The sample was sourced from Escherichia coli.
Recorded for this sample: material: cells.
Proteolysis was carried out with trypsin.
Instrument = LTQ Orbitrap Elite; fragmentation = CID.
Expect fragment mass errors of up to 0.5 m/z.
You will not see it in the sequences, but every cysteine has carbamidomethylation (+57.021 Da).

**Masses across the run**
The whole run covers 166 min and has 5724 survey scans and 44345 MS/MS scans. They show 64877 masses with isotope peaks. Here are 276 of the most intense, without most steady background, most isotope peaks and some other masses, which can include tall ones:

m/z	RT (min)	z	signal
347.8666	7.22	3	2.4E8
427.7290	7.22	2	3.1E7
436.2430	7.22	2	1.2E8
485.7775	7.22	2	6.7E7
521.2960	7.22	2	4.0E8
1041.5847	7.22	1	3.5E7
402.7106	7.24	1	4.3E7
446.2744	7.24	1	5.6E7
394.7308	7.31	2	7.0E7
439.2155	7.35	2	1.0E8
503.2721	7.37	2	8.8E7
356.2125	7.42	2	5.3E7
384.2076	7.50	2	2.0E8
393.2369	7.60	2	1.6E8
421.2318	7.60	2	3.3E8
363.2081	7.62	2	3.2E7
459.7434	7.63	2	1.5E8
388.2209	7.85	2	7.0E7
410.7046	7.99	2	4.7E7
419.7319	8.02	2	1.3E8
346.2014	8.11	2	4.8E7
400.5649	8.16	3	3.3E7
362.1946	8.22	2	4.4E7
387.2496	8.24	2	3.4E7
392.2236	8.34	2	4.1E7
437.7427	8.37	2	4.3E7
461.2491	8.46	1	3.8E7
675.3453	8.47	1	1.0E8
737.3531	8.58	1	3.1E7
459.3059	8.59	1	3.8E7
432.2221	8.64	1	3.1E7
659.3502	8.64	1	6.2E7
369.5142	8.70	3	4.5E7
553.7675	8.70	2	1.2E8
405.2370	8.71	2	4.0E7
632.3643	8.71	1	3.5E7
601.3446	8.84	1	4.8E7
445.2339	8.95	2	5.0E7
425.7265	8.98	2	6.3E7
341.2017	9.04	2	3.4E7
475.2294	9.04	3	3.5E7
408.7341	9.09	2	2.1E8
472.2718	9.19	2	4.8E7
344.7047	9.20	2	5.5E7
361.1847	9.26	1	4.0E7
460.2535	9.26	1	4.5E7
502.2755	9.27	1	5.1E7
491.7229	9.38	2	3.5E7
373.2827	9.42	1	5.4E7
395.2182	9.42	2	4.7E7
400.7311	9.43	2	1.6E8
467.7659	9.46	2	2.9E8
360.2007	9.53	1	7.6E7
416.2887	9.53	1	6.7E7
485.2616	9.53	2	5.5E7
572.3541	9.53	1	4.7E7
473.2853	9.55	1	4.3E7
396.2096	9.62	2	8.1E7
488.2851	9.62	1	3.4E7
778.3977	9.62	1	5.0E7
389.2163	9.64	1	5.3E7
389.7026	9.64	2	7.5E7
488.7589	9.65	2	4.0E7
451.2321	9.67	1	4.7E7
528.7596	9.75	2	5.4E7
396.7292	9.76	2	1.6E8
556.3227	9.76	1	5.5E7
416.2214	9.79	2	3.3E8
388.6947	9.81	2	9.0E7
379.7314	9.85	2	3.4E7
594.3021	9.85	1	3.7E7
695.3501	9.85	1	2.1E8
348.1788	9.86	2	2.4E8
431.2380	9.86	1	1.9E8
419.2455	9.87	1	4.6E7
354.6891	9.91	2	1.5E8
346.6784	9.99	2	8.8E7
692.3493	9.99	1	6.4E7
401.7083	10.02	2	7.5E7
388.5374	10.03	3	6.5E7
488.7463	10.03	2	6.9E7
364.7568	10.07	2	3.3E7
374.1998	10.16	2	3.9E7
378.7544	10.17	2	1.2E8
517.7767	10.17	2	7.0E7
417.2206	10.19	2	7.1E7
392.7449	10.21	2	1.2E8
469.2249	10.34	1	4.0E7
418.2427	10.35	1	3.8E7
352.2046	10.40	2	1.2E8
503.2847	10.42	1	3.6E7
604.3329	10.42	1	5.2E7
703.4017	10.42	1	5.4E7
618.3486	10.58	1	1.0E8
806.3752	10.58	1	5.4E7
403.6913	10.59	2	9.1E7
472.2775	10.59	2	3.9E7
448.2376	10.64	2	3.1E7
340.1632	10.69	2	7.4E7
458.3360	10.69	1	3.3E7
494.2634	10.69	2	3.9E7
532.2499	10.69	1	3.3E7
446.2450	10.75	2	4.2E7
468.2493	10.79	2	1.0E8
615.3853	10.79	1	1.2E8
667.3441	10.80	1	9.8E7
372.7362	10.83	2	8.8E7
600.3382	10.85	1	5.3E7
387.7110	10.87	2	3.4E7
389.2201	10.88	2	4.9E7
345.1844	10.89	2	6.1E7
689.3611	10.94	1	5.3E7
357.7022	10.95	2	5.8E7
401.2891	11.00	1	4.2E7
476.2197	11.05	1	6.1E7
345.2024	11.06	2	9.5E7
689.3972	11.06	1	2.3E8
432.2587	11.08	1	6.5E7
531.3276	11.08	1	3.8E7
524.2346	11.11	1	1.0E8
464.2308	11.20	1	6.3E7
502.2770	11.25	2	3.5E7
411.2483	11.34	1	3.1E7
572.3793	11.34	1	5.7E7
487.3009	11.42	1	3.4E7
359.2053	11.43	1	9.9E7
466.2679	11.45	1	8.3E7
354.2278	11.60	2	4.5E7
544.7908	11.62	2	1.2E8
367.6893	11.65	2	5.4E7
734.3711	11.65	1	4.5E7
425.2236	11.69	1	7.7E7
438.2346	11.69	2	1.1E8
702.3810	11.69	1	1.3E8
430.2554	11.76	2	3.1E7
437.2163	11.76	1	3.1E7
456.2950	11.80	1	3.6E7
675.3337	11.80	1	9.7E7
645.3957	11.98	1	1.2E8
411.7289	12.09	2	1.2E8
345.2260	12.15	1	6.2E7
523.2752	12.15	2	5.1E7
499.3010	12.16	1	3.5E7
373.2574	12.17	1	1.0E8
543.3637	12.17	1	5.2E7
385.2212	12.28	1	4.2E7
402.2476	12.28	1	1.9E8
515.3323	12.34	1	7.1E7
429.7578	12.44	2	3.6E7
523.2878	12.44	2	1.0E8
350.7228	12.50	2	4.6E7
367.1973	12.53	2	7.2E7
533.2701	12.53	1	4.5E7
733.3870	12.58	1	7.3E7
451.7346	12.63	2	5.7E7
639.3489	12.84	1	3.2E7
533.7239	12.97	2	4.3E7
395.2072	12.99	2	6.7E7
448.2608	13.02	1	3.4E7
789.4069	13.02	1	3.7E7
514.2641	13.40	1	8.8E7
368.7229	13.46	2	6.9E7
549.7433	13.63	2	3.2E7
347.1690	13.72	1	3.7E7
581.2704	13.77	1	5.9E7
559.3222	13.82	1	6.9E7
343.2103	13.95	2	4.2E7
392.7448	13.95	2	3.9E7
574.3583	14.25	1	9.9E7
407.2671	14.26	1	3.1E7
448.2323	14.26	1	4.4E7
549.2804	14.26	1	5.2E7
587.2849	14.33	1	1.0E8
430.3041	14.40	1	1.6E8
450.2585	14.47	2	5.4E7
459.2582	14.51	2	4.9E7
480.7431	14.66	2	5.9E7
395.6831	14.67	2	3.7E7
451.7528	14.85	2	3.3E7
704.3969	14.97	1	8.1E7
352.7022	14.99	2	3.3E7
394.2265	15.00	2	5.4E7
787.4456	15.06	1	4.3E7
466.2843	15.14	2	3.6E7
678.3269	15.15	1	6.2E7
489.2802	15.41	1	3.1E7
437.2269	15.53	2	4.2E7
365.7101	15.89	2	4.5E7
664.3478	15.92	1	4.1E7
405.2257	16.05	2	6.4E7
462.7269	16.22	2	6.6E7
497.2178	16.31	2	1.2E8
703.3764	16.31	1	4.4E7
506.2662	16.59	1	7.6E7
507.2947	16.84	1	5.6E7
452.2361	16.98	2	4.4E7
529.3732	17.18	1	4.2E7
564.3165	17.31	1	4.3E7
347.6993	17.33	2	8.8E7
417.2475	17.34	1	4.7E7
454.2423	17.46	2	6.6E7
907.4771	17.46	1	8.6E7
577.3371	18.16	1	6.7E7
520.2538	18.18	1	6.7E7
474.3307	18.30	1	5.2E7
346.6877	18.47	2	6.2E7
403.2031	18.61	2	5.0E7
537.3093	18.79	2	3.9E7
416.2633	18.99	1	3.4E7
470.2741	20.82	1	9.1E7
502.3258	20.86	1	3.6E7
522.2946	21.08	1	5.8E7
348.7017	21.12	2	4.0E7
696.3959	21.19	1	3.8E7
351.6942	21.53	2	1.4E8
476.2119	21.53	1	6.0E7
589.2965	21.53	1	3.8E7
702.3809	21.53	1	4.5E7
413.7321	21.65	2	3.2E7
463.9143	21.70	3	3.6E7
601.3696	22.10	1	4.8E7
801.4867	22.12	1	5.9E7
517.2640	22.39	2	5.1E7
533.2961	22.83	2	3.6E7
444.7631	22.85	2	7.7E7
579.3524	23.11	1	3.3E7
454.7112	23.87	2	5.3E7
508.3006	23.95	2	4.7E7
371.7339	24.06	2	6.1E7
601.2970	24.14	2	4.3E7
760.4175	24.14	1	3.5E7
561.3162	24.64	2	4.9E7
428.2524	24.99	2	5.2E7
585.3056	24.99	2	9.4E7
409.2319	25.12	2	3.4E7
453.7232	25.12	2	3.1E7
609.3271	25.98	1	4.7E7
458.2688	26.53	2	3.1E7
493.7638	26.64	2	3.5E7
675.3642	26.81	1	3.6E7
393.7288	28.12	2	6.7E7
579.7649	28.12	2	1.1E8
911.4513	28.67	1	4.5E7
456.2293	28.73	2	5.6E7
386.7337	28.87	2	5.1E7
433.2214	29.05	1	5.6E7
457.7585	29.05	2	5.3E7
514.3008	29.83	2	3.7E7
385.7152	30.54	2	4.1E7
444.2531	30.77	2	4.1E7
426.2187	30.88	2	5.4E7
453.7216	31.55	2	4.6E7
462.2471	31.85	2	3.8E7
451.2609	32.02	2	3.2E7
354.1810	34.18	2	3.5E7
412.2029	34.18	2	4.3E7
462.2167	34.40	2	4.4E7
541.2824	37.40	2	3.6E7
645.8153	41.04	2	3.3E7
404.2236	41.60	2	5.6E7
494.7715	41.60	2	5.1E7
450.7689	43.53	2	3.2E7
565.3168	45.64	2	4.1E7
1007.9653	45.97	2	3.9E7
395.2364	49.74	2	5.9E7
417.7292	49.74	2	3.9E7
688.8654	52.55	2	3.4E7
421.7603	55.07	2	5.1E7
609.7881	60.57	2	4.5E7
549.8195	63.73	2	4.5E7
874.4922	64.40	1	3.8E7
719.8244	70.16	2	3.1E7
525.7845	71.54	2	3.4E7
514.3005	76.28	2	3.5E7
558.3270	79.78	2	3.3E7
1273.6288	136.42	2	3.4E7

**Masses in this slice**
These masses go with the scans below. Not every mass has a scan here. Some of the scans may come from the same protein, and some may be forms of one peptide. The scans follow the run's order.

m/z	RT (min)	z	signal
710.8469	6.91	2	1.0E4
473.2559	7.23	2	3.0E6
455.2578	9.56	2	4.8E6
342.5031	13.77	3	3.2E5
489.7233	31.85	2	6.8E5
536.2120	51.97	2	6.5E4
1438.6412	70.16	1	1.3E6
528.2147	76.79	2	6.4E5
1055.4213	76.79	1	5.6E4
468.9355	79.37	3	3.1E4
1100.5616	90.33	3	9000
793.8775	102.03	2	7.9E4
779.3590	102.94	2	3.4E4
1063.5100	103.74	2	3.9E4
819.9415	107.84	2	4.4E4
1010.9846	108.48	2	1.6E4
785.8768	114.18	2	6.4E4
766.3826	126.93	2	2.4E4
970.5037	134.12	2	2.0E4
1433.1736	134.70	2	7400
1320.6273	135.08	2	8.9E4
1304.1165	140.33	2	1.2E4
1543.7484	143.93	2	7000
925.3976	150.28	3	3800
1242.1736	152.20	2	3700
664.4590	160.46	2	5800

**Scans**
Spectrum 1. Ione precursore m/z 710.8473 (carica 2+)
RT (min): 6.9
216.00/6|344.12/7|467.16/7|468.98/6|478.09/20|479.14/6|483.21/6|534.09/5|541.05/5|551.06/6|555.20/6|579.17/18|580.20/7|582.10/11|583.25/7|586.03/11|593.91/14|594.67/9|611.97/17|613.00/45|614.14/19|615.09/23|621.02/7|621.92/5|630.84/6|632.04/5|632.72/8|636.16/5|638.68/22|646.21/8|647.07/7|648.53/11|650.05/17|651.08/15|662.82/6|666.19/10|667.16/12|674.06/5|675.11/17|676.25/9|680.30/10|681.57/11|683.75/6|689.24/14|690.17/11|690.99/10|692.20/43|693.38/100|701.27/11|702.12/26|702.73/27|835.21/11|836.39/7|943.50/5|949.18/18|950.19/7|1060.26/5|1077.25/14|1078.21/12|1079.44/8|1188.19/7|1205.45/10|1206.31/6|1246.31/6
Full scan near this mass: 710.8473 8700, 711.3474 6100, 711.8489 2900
Candidates:
  SKQQNQQTSSER, 0.99
Peaks accounted for:
| m/z | ion |
|---|---|
| 478.09 | y4 |
| 579.17 | y5 |
| 835.21 | y7 |
| 949.18 | y8 |
| 1077.25 | y9 |
| 1205.45 | y10 |
| 667.16 | y11^2 |
| 216.00 | b2 |
| 344.12 | b3 |
| 586.03 | b5 |
| 1246.31 | b11 |
| 689.24 | y6-H2O |
| 1060.26 | y9-NH3 |
| 479.14 | y4 13C |
| 580.20 | y5 13C |
| 836.39 | y7 13C |
| 950.19 | y8 13C |
| 1078.21 | y9 13C |
| 1206.31 | y10 13C |

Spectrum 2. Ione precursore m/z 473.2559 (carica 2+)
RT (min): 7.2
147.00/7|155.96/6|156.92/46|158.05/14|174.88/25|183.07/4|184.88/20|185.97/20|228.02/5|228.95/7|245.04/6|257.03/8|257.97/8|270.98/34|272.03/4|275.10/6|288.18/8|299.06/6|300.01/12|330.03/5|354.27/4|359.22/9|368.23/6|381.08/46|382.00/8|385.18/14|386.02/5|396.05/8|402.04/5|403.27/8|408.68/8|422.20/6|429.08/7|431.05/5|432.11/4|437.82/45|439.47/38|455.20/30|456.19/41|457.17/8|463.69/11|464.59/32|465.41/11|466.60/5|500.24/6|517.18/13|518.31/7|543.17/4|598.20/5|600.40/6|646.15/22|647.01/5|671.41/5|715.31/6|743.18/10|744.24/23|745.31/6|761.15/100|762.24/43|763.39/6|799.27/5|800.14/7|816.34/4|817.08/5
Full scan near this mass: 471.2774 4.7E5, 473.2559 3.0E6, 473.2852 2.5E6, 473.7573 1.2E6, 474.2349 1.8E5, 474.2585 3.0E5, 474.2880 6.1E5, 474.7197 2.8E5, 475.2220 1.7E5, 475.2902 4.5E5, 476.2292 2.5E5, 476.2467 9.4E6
Candidates:
  AIDENKQK, 0.99
Peaks accounted for:
| m/z | ion |
|---|---|
| 147.00 | y1 |
| 275.10 | y2 |
| 403.27 | y3 |
| 517.18 | y4 |
| 646.15 | y5 |
| 761.15 | y6 |
| 381.08 | y6^2 |
| 437.82 | y7^2 |
| 184.88 | b2 |
| 300.01 | b3 |
| 429.08 | b4 |
| 543.17 | b5 |
| 799.27 | b7 |
| 257.03 | y2-H2O |
| 257.97 | y2-NH3 |
| 385.18 | y3-H2O |
| 743.18 | y6-H2O |
| 744.24 | y6-NH3 |
| 156.92 | a2 |
| 647.01 | y5 13C |
| 745.31 | y6-NH3 13C |
| 762.24 | y6 13C |

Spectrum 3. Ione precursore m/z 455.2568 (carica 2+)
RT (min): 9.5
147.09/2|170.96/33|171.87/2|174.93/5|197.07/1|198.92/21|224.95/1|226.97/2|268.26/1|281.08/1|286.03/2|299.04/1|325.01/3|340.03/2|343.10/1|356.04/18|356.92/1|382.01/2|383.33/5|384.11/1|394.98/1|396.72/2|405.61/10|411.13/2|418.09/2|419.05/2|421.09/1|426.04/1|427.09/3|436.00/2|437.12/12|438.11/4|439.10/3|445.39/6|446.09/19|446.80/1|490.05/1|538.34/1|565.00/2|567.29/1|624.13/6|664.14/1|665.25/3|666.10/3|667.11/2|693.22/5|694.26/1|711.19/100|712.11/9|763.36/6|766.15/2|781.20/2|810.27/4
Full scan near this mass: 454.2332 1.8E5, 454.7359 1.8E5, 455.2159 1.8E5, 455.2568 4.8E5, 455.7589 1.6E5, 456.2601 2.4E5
Candidates:
  VVSGKYEK, 0.99
Peaks accounted for:
| m/z | ion |
|---|---|
| 439.10 | y3 |
| 624.13 | y5 |
| 711.19 | y6 |
| 356.04 | y6^2 |
| 810.27 | y7 |
| 405.61 | y7^2 |
| 198.92 | b2 |
| 286.03 | b3 |
| 763.36 | b7 |
| 693.22 | y6-H2O |
| 325.01 | b4-H2O |
| 170.96 | a2 |
| 446.09 | parent-H2O^2 |
| 712.11 | y6 13C |

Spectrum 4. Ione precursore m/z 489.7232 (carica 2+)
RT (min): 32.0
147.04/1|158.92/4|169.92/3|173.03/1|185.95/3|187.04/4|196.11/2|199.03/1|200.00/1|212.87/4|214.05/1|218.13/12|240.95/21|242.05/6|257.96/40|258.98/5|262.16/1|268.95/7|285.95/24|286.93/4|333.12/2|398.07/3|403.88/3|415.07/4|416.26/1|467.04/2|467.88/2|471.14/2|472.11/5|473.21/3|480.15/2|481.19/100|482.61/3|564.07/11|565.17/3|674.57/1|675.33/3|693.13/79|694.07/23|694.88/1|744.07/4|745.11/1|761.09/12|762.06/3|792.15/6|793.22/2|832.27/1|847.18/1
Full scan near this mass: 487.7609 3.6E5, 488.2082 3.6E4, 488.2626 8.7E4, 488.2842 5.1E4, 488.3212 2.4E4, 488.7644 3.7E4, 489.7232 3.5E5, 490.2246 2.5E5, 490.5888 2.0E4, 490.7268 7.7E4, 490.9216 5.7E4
Candidates:
  WVECADAK, 0.99
Peaks accounted for:
| m/z | ion |
|---|---|
| 218.13 | y2 |
| 564.07 | y5 |
| 693.13 | y6 |
| 792.15 | y7 |
| 285.95 | b2 |
| 415.07 | b3 |
| 761.09 | b6 |
| 257.96 | a2 |
| 416.26 | b3 13C |
| 565.17 | y5 13C |
| 694.07 | y6 13C |
| 762.06 | b6 13C |
| 793.22 | y7 13C |

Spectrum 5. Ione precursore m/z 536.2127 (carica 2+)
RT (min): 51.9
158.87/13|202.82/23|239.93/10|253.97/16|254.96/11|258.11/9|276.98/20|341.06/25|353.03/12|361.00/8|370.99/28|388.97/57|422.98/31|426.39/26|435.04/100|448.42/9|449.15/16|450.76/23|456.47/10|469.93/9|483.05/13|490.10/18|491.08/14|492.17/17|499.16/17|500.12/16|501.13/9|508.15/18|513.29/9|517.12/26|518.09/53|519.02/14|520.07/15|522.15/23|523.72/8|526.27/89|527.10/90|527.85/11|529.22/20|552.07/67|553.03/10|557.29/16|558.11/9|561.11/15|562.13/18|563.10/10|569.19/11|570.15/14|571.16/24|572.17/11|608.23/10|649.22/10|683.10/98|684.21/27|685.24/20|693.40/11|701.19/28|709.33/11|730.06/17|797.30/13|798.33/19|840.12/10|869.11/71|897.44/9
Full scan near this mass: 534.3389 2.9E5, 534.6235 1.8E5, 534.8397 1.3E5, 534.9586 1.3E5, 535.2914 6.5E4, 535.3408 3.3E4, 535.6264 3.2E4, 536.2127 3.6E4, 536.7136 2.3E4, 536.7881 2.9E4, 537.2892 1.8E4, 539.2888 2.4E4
Candidates:
  SDWMEM[Oxidation]EK, 0.99
Peaks accounted for:
| m/z | ion |
|---|---|
| 422.98 | y3 |
| 552.07 | y4 |
| 683.10 | y5 |
| 869.11 | y6 |
| 435.04 | y6^2 |
| 202.82 | b2 |
| 388.97 | b3 |
| 520.07 | b4 |
| 370.99 | b3-H2O |
| 361.00 | a3 |
| 527.10 | parent-H2O^2 |
| 158.87 | immonium W |
| 553.03 | y4 13C |
| 684.21 | y5 13C |

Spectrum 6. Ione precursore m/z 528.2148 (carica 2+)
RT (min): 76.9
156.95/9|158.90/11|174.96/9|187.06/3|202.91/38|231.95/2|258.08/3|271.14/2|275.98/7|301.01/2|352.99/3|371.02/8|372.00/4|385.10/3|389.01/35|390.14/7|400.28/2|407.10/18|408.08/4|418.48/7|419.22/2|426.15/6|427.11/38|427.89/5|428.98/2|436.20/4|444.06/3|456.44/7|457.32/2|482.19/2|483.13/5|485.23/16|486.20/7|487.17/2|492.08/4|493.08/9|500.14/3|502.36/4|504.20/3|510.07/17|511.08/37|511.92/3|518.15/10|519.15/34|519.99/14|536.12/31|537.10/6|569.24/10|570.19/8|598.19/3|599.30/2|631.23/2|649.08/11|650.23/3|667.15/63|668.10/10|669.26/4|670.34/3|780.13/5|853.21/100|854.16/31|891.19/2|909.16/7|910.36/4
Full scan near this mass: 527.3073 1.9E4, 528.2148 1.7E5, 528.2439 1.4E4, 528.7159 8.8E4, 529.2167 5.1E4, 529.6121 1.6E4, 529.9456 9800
Against scan 5, the neutral mass is about 16.00 Da lighter. Shared peaks include that scan's b2 and b3. Shifted by that mass, divided by the ion's charge: that scan's y3 to 407.10, y4 to 536.12, y5 to 667.15, y6 to 853.21, y6^2 to 427.11.
Candidates:
  SDWMEMEK, 0.99
Peaks accounted for:
| m/z | ion |
|---|---|
| 275.98 | y2 |
| 407.10 | y3 |
| 536.12 | y4 |
| 667.15 | y5 |
| 853.21 | y6 |
| 427.11 | y6^2 |
| 202.91 | b2 |
| 389.01 | b3 |
| 649.08 | b5 |
| 780.13 | b6 |
| 909.16 | b7 |
| 258.08 | y2-H2O |
| 518.15 | y4-H2O |
| 371.02 | b3-H2O |
| 891.19 | b7-H2O |
| 174.96 | a2 |
| 492.08 | a4 |
| 519.15 | parent-H2O^2 |
| 158.90 | immonium W |
| 390.14 | b3 13C |
| 408.08 | y3 13C |
| 537.10 | y4 13C |
| 650.23 | b5 13C |
| 668.10 | y5 13C |
| 854.16 | y6 13C |

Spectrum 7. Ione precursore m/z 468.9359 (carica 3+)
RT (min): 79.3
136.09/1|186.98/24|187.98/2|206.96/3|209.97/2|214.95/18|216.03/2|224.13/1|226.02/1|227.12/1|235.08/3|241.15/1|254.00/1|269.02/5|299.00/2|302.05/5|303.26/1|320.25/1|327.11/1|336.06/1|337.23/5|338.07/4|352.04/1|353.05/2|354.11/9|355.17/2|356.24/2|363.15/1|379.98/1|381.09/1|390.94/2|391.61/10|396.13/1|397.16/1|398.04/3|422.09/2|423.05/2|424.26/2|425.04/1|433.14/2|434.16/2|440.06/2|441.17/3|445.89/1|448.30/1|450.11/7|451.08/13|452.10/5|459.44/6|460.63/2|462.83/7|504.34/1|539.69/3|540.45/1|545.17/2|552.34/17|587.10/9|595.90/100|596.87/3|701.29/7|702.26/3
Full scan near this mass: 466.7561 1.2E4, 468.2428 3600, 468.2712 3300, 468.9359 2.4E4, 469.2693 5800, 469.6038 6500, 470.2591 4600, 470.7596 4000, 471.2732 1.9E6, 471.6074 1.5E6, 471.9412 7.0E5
Candidates:
  TLSPYLQEVAKR, 0.90
Peaks accounted for:
| m/z | ion |
|---|---|
| 595.90 | y10^2 |
| 214.95 | b2 |
| 587.10 | y10-H2O^2 |
| 391.61 | y10-H2O^3 |
| 186.98 | a2 |

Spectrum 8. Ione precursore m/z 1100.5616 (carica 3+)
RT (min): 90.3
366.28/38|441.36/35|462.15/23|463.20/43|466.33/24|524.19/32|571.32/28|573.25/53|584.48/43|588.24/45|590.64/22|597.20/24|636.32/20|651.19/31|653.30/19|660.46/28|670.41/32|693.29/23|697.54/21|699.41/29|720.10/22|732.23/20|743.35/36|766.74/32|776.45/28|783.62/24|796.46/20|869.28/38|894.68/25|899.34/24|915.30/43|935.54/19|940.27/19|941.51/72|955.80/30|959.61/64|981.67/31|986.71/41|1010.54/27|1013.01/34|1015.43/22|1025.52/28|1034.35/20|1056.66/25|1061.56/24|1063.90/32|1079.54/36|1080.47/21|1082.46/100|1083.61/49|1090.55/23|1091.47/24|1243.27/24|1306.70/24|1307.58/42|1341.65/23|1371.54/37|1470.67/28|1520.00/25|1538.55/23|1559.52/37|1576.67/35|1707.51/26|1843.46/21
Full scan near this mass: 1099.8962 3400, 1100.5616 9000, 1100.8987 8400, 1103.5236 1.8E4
Candidates: no reliable match

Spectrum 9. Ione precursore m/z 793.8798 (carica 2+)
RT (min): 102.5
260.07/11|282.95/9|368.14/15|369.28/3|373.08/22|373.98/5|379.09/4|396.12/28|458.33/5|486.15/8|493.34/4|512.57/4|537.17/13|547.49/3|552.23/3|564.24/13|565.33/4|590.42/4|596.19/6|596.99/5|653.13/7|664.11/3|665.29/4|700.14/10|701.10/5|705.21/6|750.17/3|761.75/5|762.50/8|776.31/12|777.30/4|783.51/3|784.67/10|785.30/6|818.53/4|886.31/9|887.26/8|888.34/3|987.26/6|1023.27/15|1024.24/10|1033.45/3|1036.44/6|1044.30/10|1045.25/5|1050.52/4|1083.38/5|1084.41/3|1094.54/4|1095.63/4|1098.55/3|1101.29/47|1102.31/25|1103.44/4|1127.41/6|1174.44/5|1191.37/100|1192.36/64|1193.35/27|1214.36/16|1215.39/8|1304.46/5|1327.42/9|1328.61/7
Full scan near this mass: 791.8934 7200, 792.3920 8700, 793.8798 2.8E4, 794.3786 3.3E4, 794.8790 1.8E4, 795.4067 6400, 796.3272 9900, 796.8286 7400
Candidates:
  MQLIGGTWYGGEM[Oxidation]K, 0.90
Peaks accounted for:
| m/z | ion |
|---|---|
| 537.17 | y5 |
| 700.14 | y6 |
| 886.31 | y7 |
| 987.26 | y8 |
| 1044.30 | y9 |
| 1101.29 | y10 |
| 1214.36 | y11 |
| 1327.42 | y12 |
| 260.07 | b2 |
| 373.08 | b3 |
| 486.15 | b4 |
| 1050.52 | b9 |
| 1083.38 | y10-H2O |
| 1033.45 | b9-NH3 |
| 784.67 | parent-H2O^2 |
| 373.98 | b3 13C |
| 1045.25 | y9 13C |
| 1102.31 | y10 13C |
| 1215.39 | y11 13C |
| 1328.61 | y12 13C |

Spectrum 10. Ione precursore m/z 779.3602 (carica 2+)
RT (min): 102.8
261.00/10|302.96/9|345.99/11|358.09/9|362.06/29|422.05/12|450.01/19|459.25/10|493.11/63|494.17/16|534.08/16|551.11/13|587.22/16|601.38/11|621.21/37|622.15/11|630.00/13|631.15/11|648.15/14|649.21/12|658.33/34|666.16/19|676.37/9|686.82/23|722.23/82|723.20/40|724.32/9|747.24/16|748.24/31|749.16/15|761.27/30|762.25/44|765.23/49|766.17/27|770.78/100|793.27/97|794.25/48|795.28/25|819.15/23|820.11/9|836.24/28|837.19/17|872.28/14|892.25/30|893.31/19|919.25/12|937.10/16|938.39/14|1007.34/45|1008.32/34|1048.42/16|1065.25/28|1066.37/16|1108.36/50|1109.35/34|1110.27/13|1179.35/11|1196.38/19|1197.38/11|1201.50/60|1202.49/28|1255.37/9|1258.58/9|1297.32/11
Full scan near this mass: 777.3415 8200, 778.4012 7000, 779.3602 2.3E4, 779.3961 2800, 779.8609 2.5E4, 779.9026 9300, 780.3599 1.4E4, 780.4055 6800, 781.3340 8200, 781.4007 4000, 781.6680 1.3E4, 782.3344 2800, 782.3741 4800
Candidates:
  GMNFTDVATQMTNK, 0.99
Peaks accounted for:
| m/z | ion |
|---|---|
| 261.00 | y2 |
| 362.06 | y3 |
| 493.11 | y4 |
| 621.21 | y5 |
| 722.23 | y6 |
| 793.27 | y7 |
| 892.25 | y8 |
| 1007.34 | y9 |
| 1108.36 | y10 |
| 1255.37 | y11 |
| 302.96 | b3 |
| 450.01 | b4 |
| 551.11 | b5 |
| 666.16 | b6 |
| 765.23 | b7 |
| 836.24 | b8 |
| 1065.25 | b10 |
| 1196.38 | b11 |
| 1297.32 | b12 |
| 534.08 | b5-NH3 |
| 648.15 | b6-H2O |
| 747.24 | b7-H2O |
| 819.15 | b8-NH3 |
| 919.25 | b9-H2O |
| 1048.42 | b10-NH3 |
| 1179.35 | b11-NH3 |
| 422.05 | a4 |
| 494.17 | y4 13C |
| 622.15 | y5 13C |
| 723.20 | y6 13C |
| 766.17 | b7 13C |
| 794.25 | y7 13C |
| 820.11 | b8-NH3 13C |
| 837.19 | b8 13C |
| 893.31 | y8 13C |
| 1008.32 | y9 13C |
| 1066.37 | b10 13C |
| 1109.35 | y10 13C |
| 1197.38 | b11 13C |

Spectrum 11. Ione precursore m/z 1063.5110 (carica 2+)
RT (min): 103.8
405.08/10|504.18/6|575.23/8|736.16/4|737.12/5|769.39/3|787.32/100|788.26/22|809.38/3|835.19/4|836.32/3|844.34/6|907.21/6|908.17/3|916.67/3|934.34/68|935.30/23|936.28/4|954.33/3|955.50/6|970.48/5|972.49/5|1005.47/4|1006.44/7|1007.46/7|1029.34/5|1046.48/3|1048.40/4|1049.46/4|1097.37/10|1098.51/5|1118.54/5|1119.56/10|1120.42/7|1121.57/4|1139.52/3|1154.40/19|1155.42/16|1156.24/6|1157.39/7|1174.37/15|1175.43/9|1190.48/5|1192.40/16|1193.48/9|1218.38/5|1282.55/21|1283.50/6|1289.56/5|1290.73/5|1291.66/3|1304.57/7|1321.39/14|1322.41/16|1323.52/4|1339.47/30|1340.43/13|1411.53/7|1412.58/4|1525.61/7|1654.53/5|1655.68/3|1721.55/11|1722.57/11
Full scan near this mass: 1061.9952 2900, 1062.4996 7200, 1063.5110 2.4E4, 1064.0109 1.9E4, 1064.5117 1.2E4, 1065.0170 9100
Candidates:
  SVTLAENEQGYFPDAVTER, 0.99
Peaks accounted for:
| m/z | ion |
|---|---|
| 405.08 | y3 |
| 504.18 | y4 |
| 575.23 | y5 |
| 787.32 | y7 |
| 934.34 | y8 |
| 1097.37 | y9 |
| 1154.40 | y10 |
| 1282.55 | y11 |
| 1411.53 | y12 |
| 1525.61 | y13 |
| 1654.53 | y14 |
| 970.48 | y17^2 |
| 844.34 | b8 |
| 972.49 | b9 |
| 1029.34 | b10 |
| 1192.40 | b11 |
| 1339.47 | b12 |
| 1721.55 | b16 |
| 954.33 | b9-H2O |
| 1174.37 | b11-H2O |
| 1321.39 | b12-H2O |
| 1322.41 | b12-NH3 |
| 788.26 | y7 13C |
| 935.30 | y8 13C |
| 1098.51 | y9 13C |
| 1155.42 | y10 13C |
| 1193.48 | b11 13C |
| 1283.50 | y11 13C |
| 1323.52 | b12-NH3 13C |
| 1340.43 | b12 13C |
| 1412.58 | y12 13C |
| 1655.68 | y14 13C |
| 1722.57 | b16 13C |

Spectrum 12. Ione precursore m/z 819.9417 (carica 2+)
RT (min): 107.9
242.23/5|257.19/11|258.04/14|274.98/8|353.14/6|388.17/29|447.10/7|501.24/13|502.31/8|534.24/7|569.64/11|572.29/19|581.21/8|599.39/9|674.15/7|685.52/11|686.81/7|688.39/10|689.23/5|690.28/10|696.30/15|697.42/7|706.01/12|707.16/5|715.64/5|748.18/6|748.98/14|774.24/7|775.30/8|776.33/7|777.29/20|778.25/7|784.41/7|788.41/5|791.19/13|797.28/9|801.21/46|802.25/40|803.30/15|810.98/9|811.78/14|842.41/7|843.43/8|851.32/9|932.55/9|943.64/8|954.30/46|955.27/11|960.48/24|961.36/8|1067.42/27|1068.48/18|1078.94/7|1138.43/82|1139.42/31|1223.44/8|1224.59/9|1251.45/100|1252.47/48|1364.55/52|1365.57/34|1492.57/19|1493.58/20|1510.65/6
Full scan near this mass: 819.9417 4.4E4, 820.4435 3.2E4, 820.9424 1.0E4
Candidates:
  [Gln->pyro-Glu]-QLAERDEELAILQK, 0.99
Peaks accounted for:
| m/z | ion |
|---|---|
| 274.98 | y2 |
| 388.17 | y3 |
| 501.24 | y4 |
| 572.29 | y5 |
| 685.52 | y6 |
| 581.21 | b5 |
| 696.30 | b6 |
| 954.30 | b8 |
| 1067.42 | b9 |
| 534.24 | b9^2 |
| 1138.43 | b10 |
| 569.64 | b10^2 |
| 1251.45 | b11 |
| 1364.55 | b12 |
| 1492.57 | b13 |
| 258.04 | y2-NH3 |
| 1510.65 | y13-NH3 |
| 797.28 | a7 |
| 1223.44 | a11 |
| 810.98 | parent-H2O^2 |
| 697.42 | b6 13C |
| 955.27 | b8 13C |
| 1068.48 | b9 13C |
| 1139.42 | b10 13C |
| 1252.47 | b11 13C |
| 1365.57 | b12 13C |
| 1493.58 | b13 13C |

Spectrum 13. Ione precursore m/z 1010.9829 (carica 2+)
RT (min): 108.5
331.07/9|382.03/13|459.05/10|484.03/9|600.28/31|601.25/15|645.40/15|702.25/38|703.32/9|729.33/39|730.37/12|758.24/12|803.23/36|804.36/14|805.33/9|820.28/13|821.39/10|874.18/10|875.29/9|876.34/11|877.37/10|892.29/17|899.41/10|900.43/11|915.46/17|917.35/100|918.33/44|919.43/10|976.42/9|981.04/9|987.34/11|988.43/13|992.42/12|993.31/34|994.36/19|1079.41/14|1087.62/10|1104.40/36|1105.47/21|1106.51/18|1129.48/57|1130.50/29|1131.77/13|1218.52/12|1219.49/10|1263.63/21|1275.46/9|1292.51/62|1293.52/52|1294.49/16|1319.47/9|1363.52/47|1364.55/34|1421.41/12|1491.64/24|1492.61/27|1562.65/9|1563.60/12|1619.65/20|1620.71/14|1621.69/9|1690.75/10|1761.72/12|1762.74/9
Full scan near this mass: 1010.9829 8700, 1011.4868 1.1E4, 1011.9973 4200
Candidates:
  MQAAGAQAYLVNTGWN[Ammonia-loss]GTGK, 0.70
Peaks accounted for:
| m/z | ion |
|---|---|
| 702.25 | y7 |
| 803.23 | y8 |
| 917.35 | y9 |
| 1129.48 | y11 |
| 1292.51 | y12 |
| 1363.52 | y13 |
| 1491.64 | y14 |
| 1619.65 | y16 |
| 1690.75 | y17 |
| 1761.72 | y18 |
| 331.07 | b3 |
| 729.33 | b8 |
| 892.29 | b9 |
| 1104.40 | b11 |
| 1218.52 | b12 |
| 1319.47 | b13 |
| 1275.46 | y12-NH3 |
| 987.34 | b10-H2O |
| 988.43 | b10-NH3 |
| 459.05 | y5 or b5 |
| 1562.65 | y15 or b15 |
| 703.32 | y7 13C |
| 730.37 | b8 13C |
| 804.36 | y8 13C |
| 918.33 | y9 13C |
| 1105.47 | b11 13C |
| 1130.50 | y11 13C |
| 1219.49 | b12 13C |
| 1293.52 | y12 13C |
| 1364.55 | y13 13C |
| 1492.61 | y14 13C |
| 1620.71 | y16 13C |
| 1762.74 | y18 13C |

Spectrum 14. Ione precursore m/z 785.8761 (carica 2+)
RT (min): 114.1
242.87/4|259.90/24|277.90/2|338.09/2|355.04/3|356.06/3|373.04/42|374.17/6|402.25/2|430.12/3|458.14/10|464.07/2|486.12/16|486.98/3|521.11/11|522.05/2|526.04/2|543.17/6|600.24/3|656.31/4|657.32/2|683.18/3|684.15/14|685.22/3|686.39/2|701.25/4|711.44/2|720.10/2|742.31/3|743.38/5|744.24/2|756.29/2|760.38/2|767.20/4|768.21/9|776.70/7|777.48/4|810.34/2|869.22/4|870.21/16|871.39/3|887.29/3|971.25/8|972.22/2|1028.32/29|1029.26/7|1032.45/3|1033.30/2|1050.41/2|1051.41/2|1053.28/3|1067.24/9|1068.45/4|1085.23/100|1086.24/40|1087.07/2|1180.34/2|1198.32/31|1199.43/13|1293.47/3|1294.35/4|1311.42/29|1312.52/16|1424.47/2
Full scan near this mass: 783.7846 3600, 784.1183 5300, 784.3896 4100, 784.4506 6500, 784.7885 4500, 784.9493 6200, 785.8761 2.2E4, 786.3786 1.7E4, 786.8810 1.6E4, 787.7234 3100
Against scan 9, the neutral mass is about 16.01 Da lighter. The peaks in common include scan 9's b2, b3, b4 and b9. Moved by the same mass: scan 9's y5 to 521.11, y6 to 684.15, y7 to 870.21, y8 to 971.25, y9 to 1028.32.
Candidates:
  MQLIGGTWYGGEMK, 0.99
Peaks accounted for:
| m/z | ion |
|---|---|
| 277.90 | y2 |
| 464.07 | y4 |
| 521.11 | y5 |
| 684.15 | y6 |
| 870.21 | y7 |
| 971.25 | y8 |
| 1028.32 | y9 |
| 1085.23 | y10 |
| 1198.32 | y11 |
| 1311.42 | y12 |
| 656.31 | y12^2 |
| 259.90 | b2 |
| 373.04 | b3 |
| 486.12 | b4 |
| 543.17 | b5 |
| 600.24 | b6 |
| 701.25 | b7 |
| 887.29 | b8 |
| 1050.41 | b9 |
| 1424.47 | b13 |
| 1067.24 | y10-H2O |
| 1180.34 | y11-H2O |
| 242.87 | b2-NH3 |
| 355.04 | b3-H2O |
| 526.04 | b5-NH3 |
| 683.18 | b7-H2O |
| 869.22 | b8-H2O |
| 1032.45 | b9-H2O |
| 458.14 | a4 |
| 776.70 | parent-H2O^2 |
| 374.17 | b3 13C |
| 486.98 | b4 13C |
| 522.05 | y5 13C |
| 685.22 | y6 13C |
| 871.39 | y7 13C |
| 972.22 | y8 13C |
| 1029.26 | y9 13C |
| 1086.24 | y10 13C |
| 1199.43 | y11 13C |
| 1312.52 | y12 13C |

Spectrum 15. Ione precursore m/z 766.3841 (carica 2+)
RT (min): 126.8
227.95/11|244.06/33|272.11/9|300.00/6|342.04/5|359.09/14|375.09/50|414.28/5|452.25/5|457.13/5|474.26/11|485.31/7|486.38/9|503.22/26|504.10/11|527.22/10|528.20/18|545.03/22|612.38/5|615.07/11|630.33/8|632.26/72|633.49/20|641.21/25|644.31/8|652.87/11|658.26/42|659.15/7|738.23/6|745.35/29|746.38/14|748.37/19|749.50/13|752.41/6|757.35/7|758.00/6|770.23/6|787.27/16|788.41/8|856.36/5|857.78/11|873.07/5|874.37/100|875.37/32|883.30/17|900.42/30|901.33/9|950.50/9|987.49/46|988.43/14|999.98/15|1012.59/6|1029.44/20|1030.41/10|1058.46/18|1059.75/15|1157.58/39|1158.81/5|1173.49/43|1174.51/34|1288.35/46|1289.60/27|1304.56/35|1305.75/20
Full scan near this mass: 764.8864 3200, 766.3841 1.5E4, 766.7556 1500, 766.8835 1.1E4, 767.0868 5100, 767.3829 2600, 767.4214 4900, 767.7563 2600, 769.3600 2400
Candidates:
  NLMDAIELEQMPK, 0.99
Peaks accounted for:
| m/z | ion |
|---|---|
| 244.06 | y2 |
| 375.09 | y3 |
| 503.22 | y4 |
| 632.26 | y5 |
| 745.35 | y6 |
| 874.37 | y7 |
| 987.49 | y8 |
| 1058.46 | y9 |
| 1173.49 | y10 |
| 1304.56 | y11 |
| 652.87 | y11^2 |
| 227.95 | b2 |
| 359.09 | b3 |
| 474.26 | b4 |
| 545.03 | b5 |
| 658.26 | b6 |
| 787.27 | b7 |
| 900.42 | b8 |
| 1029.44 | b9 |
| 1157.58 | b10 |
| 856.36 | y7-H2O |
| 342.04 | b3-NH3 |
| 457.13 | b4-NH3 |
| 527.22 | b5-H2O |
| 528.20 | b5-NH3 |
| 641.21 | b6-NH3 |
| 770.23 | b7-NH3 |
| 883.30 | b8-NH3 |
| 757.35 | parent-H2O^2 |
| 504.10 | y4 13C |
| 659.15 | b6 13C |
| 746.38 | y6 13C |
| 788.41 | b7 13C |
| 875.37 | y7 13C |
| 901.33 | b8 13C |
| 988.43 | y8 13C |
| 1030.41 | b9 13C |
| 1174.51 | y10 13C |
| 1305.75 | y11 13C |

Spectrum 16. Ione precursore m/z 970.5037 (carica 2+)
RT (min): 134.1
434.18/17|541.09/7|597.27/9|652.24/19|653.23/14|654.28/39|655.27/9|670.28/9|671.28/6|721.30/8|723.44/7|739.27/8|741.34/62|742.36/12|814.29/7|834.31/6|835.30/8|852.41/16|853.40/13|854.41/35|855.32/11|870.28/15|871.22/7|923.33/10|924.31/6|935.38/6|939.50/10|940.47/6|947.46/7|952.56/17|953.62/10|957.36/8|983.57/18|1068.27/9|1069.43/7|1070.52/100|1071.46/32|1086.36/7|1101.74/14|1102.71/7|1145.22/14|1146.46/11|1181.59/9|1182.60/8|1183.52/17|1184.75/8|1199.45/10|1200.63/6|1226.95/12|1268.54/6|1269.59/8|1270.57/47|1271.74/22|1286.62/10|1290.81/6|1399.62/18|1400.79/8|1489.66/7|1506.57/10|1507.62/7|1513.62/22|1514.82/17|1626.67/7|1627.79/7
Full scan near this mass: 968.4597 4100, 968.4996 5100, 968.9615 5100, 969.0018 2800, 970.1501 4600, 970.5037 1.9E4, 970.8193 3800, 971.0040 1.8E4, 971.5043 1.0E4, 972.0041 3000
Candidates:
  EAILNESISELSGYSSLK, 0.99
Peaks accounted for:
| m/z | ion |
|---|---|
| 434.18 | y4 |
| 597.27 | y5 |
| 654.28 | y6 |
| 741.34 | y7 |
| 854.41 | y8 |
| 983.57 | y9 |
| 1070.52 | y10 |
| 1183.52 | y11 |
| 1270.57 | y12 |
| 1399.62 | y13 |
| 1513.62 | y14 |
| 1626.67 | y15 |
| 541.09 | b5 |
| 670.28 | b6 |
| 957.36 | b9 |
| 1086.36 | b10 |
| 1199.45 | b11 |
| 1286.62 | b12 |
| 1506.57 | b14 |
| 723.44 | y7-H2O |
| 652.24 | b6-H2O |
| 739.27 | b7-H2O |
| 852.41 | b8-H2O |
| 939.50 | b9-H2O |
| 1181.59 | b11-H2O |
| 1268.54 | b12-H2O |
| 1269.59 | b12-NH3 |
| 1489.66 | b14-NH3 |
| 870.28 | b8 or y16^2 |
| 655.27 | y6 13C |
| 742.36 | y7 13C |
| 855.32 | y8 13C |
| 1071.46 | y10 13C |
| 1200.63 | b11 13C |
| 1271.74 | y12 13C |
| 1400.79 | y13 13C |
| 1507.62 | b14 13C |
| 1514.82 | y14 13C |
| 1627.79 | y15 13C |

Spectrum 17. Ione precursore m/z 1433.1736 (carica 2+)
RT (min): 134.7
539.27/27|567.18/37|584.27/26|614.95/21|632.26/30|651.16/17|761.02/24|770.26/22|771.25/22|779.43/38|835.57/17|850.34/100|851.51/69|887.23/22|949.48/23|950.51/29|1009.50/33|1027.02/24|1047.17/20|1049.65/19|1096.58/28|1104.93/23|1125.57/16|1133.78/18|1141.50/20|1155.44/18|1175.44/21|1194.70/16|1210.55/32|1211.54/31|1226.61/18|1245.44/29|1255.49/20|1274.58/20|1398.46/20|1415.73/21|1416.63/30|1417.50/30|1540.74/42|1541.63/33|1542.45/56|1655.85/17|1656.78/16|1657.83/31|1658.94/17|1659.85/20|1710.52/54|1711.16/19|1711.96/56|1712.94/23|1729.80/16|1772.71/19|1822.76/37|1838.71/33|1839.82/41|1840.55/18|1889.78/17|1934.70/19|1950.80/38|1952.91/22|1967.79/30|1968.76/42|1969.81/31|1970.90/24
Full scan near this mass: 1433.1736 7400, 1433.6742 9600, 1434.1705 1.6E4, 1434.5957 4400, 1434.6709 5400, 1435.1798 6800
Candidates:
  CTNPQ[Ammonia-loss]WKEQGLNSENFVAFNLTER, 0.35
  CTN[Ammonia-loss]PQWKEQGLNSENFVAFNLTER, 0.35
Positional isomers that this scan does not fully resolve.
Peaks accounted for, assuming the first:
| m/z | ion |
|---|---|
| 632.26 | y5 |
| 779.43 | y6 |
| 850.34 | y7 |
| 949.48 | y8 |
| 1096.58 | y9 |
| 1210.55 | y10 |
| 1540.74 | y13 |
| 1710.52 | y15 |
| 1838.71 | y16 |
| 1967.79 | y17 |
| 1141.50 | y19^2 |
| 1245.44 | y21^2 |
| 584.27 | b5 |
| 770.26 | b6 |
| 1155.44 | b9 |
| 1655.85 | b14 |
| 567.18 | b5-NH3 |
| 851.51 | y7 13C |
| 1541.63 | y13 13C |
| 1656.78 | b14 13C |
| 1839.82 | y16 13C |
| 1968.76 | y17 13C |

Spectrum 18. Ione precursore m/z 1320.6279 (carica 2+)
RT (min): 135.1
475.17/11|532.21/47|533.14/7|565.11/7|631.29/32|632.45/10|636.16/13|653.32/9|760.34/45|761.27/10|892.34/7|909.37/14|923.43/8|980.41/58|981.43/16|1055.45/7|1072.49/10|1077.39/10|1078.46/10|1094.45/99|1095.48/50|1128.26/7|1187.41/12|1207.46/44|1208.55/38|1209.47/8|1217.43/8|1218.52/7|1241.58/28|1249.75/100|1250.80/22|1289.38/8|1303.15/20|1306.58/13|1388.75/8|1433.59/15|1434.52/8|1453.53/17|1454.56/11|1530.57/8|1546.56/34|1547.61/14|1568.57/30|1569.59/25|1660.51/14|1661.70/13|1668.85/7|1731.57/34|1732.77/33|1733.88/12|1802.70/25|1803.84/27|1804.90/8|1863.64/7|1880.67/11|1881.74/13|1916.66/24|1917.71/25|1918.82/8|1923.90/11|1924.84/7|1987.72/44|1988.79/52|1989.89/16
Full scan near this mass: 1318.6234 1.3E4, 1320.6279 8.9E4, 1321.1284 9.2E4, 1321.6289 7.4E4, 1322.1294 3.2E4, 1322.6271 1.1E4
Candidates:
  AAPENAVANAYDM[Oxidation]VINGYEVGGGSVR, 0.99
Peaks accounted for:
| m/z | ion |
|---|---|
| 475.17 | y5 |
| 532.21 | y6 |
| 631.29 | y7 |
| 760.34 | y8 |
| 923.43 | y9 |
| 980.41 | y10 |
| 1094.45 | y11 |
| 1207.46 | y12 |
| 1306.58 | y13 |
| 1453.53 | y14 |
| 1568.57 | y15 |
| 1731.57 | y16 |
| 1802.70 | y17 |
| 1916.66 | y18 |
| 1987.72 | y19 |
| 1249.75 | y24^2 |
| 653.32 | b7 |
| 909.37 | b10 |
| 1072.49 | b11 |
| 1187.41 | b12 |
| 1433.59 | b14 |
| 1546.56 | b15 |
| 1660.51 | b16 |
| 1880.67 | b18 |
| 1077.39 | y11-NH3 |
| 1289.38 | y13-NH3 |
| 636.16 | b7-NH3 |
| 892.34 | b10-NH3 |
| 1055.45 | b11-NH3 |
| 1863.64 | b18-NH3 |
| 533.14 | y6 13C |
| 632.45 | y7 13C |
| 761.27 | y8 13C |
| 981.43 | y10 13C |
| 1095.48 | y11 13C |
| 1208.55 | y12 13C |
| 1434.52 | b14 13C |
| 1454.56 | y14 13C |
| 1547.61 | b15 13C |
| 1569.59 | y15 13C |
| 1661.70 | b16 13C |
| 1732.77 | y16 13C |
| 1803.84 | y17 13C |
| 1881.74 | b18 13C |
| 1917.71 | y18 13C |
| 1988.79 | y19 13C |

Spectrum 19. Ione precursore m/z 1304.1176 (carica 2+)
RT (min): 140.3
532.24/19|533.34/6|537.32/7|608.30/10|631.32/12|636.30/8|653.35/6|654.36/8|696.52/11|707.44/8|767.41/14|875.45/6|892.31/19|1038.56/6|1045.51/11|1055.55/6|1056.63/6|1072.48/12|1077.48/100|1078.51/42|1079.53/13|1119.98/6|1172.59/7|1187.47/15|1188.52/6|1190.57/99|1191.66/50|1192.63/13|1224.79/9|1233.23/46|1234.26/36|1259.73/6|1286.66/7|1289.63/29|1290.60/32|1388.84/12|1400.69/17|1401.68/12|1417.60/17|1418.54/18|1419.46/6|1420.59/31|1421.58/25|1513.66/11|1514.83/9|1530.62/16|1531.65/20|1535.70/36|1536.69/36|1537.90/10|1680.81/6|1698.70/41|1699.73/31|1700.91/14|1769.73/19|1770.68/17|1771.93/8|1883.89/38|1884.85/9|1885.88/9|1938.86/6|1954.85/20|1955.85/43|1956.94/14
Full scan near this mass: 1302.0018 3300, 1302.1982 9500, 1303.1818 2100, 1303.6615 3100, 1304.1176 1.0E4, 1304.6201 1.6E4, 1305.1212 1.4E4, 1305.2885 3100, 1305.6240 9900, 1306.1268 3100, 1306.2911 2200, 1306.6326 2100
Relative to scan 18, this peptide measures about 33.02 Da lighter. Shared peaks include that scan's b7, b11, b12, y6 and y7. Moved by the same mass: scan 18's y14 to 1420.59, y15 to 1535.70, y16 to 1698.70, y17 to 1769.73, y18 to 1883.89.
Candidates:
  AAPENAVANAYDMVIN[Ammonia-loss]GYEVGGGSVR, 0.70
Peaks accounted for:
| m/z | ion |
|---|---|
| 532.24 | y6 |
| 631.32 | y7 |
| 1077.48 | y11 |
| 1190.57 | y12 |
| 1289.63 | y13 |
| 1420.59 | y14 |
| 1535.70 | y15 |
| 1698.70 | y16 |
| 1769.73 | y17 |
| 1883.89 | y18 |
| 1954.85 | y19 |
| 1119.98 | y22^2 |
| 1233.23 | y24^2 |
| 653.35 | b7 |
| 1072.48 | b11 |
| 1187.47 | b12 |
| 1417.60 | b14 |
| 1530.62 | b15 |
| 1172.59 | y12-H2O |
| 1680.81 | y16-H2O |
| 1259.73 | y25-H2O^2 |
| 537.32 | b6-NH3 |
| 636.30 | b7-NH3 |
| 707.44 | b8-NH3 |
| 892.31 | b10-NH3 |
| 1055.55 | b11-NH3 |
| 1513.66 | b15-NH3 |
| 533.34 | y6 13C |
| 1078.51 | y11 13C |
| 1188.52 | b12 13C |
| 1191.66 | y12 13C |
| 1418.54 | b14 13C |
| 1421.58 | y14 13C |
| 1514.83 | b15-NH3 13C |
| 1536.69 | y15 13C |
| 1699.73 | y16 13C |
| 1770.68 | y17 13C |
| 1884.85 | y18 13C |

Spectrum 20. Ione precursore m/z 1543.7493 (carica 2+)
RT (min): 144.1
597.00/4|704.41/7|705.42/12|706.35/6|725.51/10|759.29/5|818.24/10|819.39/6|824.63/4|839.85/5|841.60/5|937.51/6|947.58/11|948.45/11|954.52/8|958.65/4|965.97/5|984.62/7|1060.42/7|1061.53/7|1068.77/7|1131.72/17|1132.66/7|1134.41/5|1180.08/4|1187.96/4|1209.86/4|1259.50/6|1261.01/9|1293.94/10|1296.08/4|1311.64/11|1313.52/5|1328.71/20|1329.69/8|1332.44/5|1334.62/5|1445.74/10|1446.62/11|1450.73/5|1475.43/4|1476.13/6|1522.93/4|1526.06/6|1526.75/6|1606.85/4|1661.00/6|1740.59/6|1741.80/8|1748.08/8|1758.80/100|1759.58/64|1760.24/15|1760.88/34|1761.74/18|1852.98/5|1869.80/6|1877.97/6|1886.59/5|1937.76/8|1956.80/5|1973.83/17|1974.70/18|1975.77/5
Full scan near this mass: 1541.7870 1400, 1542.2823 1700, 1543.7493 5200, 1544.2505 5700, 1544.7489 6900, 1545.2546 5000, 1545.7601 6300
Candidates:
  LGVDIDNLLCSQPDTGEQALEICDALAR, 0.90
Peaks accounted for:
| m/z | ion |
|---|---|
| 705.42 | y6 |
| 818.24 | y7 |
| 947.58 | y8 |
| 1060.42 | y9 |
| 1131.72 | y10 |
| 1259.50 | y11 |
| 1445.74 | y13 |
| 1758.80 | y16 |
| 1973.83 | y18 |
| 1328.71 | b12 |
| 1741.80 | y16-NH3 |
| 1869.80 | y17-NH3 |
| 1956.80 | y18-NH3 |
| 1311.64 | b12-NH3 |
| 1522.93 | b14-H2O |
| 1937.76 | b18-H2O |
| 706.35 | y6 13C |
| 819.39 | y7 13C |
| 1132.66 | y10 13C |
| 1329.69 | b12 13C |
| 1446.62 | y13 13C |
| 1974.70 | y18 13C |

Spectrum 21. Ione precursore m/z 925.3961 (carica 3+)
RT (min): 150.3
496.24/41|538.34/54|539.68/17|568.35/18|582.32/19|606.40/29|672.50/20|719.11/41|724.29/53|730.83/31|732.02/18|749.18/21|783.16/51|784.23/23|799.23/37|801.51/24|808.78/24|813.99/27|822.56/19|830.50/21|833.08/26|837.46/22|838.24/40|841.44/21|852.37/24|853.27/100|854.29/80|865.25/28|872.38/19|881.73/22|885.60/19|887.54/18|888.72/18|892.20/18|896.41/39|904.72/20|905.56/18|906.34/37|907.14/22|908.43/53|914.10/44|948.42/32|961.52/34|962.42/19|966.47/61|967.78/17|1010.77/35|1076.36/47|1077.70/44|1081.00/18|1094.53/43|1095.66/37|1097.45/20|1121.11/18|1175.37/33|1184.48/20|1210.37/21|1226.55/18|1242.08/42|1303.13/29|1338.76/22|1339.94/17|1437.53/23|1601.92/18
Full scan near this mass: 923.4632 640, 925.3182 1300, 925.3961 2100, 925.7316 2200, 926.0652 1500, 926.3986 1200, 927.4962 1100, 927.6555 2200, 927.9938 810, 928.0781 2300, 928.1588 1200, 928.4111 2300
Candidates:
  YEDESLNLGDYVEDQIESVTFDR with a calcium ion in place of two protons (+37.947 Da); the site is not settled, 0.90
Peaks accounted for:
| m/z | ion |
|---|---|
| 538.34 | y4 |
| 724.29 | y6 |
| 853.27 | y7 |
| 966.47 | y8 |
| 1094.53 | y9 |
| 1338.76 | y11 |
| 1437.53 | y12 |
| 906.34 | y15^2 |
| 1076.36 | y18^2 |
| 1184.48 | y20^2 |
| 783.16 | b13^2 |
| 904.72 | b15^2 |
| 961.52 | b16^2 |
| 719.11 | b12^2 or y12^2 |
| 1095.66 | y9 13C |
| 1339.94 | y11 13C |

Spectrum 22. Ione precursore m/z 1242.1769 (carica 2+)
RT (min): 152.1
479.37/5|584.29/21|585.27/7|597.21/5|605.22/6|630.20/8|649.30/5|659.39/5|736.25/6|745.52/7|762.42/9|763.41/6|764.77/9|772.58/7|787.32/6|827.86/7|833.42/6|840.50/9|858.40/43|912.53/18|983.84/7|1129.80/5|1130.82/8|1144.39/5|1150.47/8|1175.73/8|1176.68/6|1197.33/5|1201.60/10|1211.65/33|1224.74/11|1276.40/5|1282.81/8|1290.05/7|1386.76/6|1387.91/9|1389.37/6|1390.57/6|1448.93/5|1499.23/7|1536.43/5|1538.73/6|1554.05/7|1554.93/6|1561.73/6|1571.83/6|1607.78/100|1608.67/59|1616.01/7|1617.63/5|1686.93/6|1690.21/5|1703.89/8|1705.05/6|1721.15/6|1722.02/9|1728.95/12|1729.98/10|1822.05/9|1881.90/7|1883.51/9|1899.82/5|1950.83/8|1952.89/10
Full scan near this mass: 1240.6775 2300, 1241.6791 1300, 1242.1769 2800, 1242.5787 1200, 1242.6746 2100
Candidates:
  AISSGDMTLPDLAWLNTIPVIGAK, 0.90
Peaks accounted for:
| m/z | ion |
|---|---|
| 584.29 | y6 |
| 912.53 | y9 |
| 1211.65 | y11 |
| 1282.81 | y12 |
| 1607.78 | y15 |
| 1721.15 | y16 |
| 1822.05 | y17 |
| 1952.89 | y18 |
| 1150.47 | y22^2 |
| 1201.60 | b12 |
| 1571.83 | b15 |
| 1899.82 | b18 |
| 1703.89 | y16-NH3 |
| 858.40 | b9-H2O |
| 1881.90 | b18-H2O |
| 585.27 | y6 13C |
| 1608.67 | y15 13C |
| 1705.05 | y16-NH3 13C |

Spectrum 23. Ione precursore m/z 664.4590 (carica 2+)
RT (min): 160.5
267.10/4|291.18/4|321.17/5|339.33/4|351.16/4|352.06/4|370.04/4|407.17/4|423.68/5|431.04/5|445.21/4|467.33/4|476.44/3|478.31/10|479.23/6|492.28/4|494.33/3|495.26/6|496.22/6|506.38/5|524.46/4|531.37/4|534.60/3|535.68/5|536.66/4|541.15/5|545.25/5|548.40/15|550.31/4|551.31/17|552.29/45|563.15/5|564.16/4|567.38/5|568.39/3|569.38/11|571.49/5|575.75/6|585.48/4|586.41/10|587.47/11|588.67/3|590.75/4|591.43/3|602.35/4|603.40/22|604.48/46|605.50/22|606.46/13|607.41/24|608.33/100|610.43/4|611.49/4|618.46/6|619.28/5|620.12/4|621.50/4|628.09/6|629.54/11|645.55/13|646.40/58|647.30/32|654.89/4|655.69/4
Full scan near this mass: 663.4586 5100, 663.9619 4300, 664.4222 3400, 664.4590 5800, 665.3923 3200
Candidates: no reliable match

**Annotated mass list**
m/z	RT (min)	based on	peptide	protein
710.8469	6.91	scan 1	SKQQNQQTSSER	insE1
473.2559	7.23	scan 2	AIDENKQK	recA
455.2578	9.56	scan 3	VVSGKYEK	prfC
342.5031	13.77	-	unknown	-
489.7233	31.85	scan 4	WVECADAK	prfC
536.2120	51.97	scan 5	SDWMEM[Oxidation]EK	prfC
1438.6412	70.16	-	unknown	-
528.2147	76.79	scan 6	SDWMEMEK	prfC
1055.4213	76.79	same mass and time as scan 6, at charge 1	SDWMEMEK	prfC
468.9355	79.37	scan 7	TLSPYLQEVAKR	prfC
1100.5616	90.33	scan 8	unknown	-
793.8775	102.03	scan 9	MQLIGGTWYGGEM[Oxidation]K	pckA
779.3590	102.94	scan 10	GMNFTDVATQMTNK	asmA
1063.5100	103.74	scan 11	SVTLAENEQGYFPDAVTER	sfsA
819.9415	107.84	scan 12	[Gln->pyro-Glu]-QLAERDEELAILQK	insE1
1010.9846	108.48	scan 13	MQAAGAQAYLVNTGWN[Ammonia-loss]GTGK (uncertain)	pckA, if the peptide is right
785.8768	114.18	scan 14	MQLIGGTWYGGEMK	pckA
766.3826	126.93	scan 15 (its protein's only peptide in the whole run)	NLMDAIELEQMPK	ubiT (rests on one peptide)
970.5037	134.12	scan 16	EAILNESISELSGYSSLK	sfsA
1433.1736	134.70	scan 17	CTNPQ[Ammonia-loss]WKEQGLNSENFVAFNLTER (only a guess)	pckA, if the peptide is right
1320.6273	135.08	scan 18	AAPENAVANAYDM[Oxidation]VINGYEVGGGSVR	aspS
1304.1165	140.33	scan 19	AAPENAVANAYDMVIN[Ammonia-loss]GYEVGGGSVR (uncertain)	aspS, if the peptide is right
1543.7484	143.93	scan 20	LGVDIDNLLCSQPDTGEQALEICDALAR	recA
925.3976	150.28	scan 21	YEDESLNLGDYVEDQIESVTFDR with a calcium ion in place of two protons (+37.947 Da); the site is not settled	nusA
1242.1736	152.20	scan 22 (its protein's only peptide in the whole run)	AISSGDMTLPDLAWLNTIPVIGAK	ydiK (rests on one peptide)
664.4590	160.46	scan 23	unknown	-

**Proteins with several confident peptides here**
- Scans 1 and 12: 2 peptides of Transposase InsE for insertion sequence IS3A (insE1, P0CF66). These scans cover residues 51-62 and 76-89 of its 99 residues.
- Scans 2 and 20: 2 peptides of Protein RecA (recA, P0A7G8). These scans cover residues 2-9 and 108-135 of its 353 residues.
- Scans 3, 4, 5, 6 and 7: 4 peptides of Peptide chain release factor 3 (prfC, P0A7I6). These scans cover residues 2-13, 57-64, 320-327 and 473-480 of its 529 residues.
- Scans 11 and 16: 2 peptides of Sugar fermentation stimulation protein A (sfsA, P0A824). These scans cover residues 91-108 and 138-156 of its 234 residues.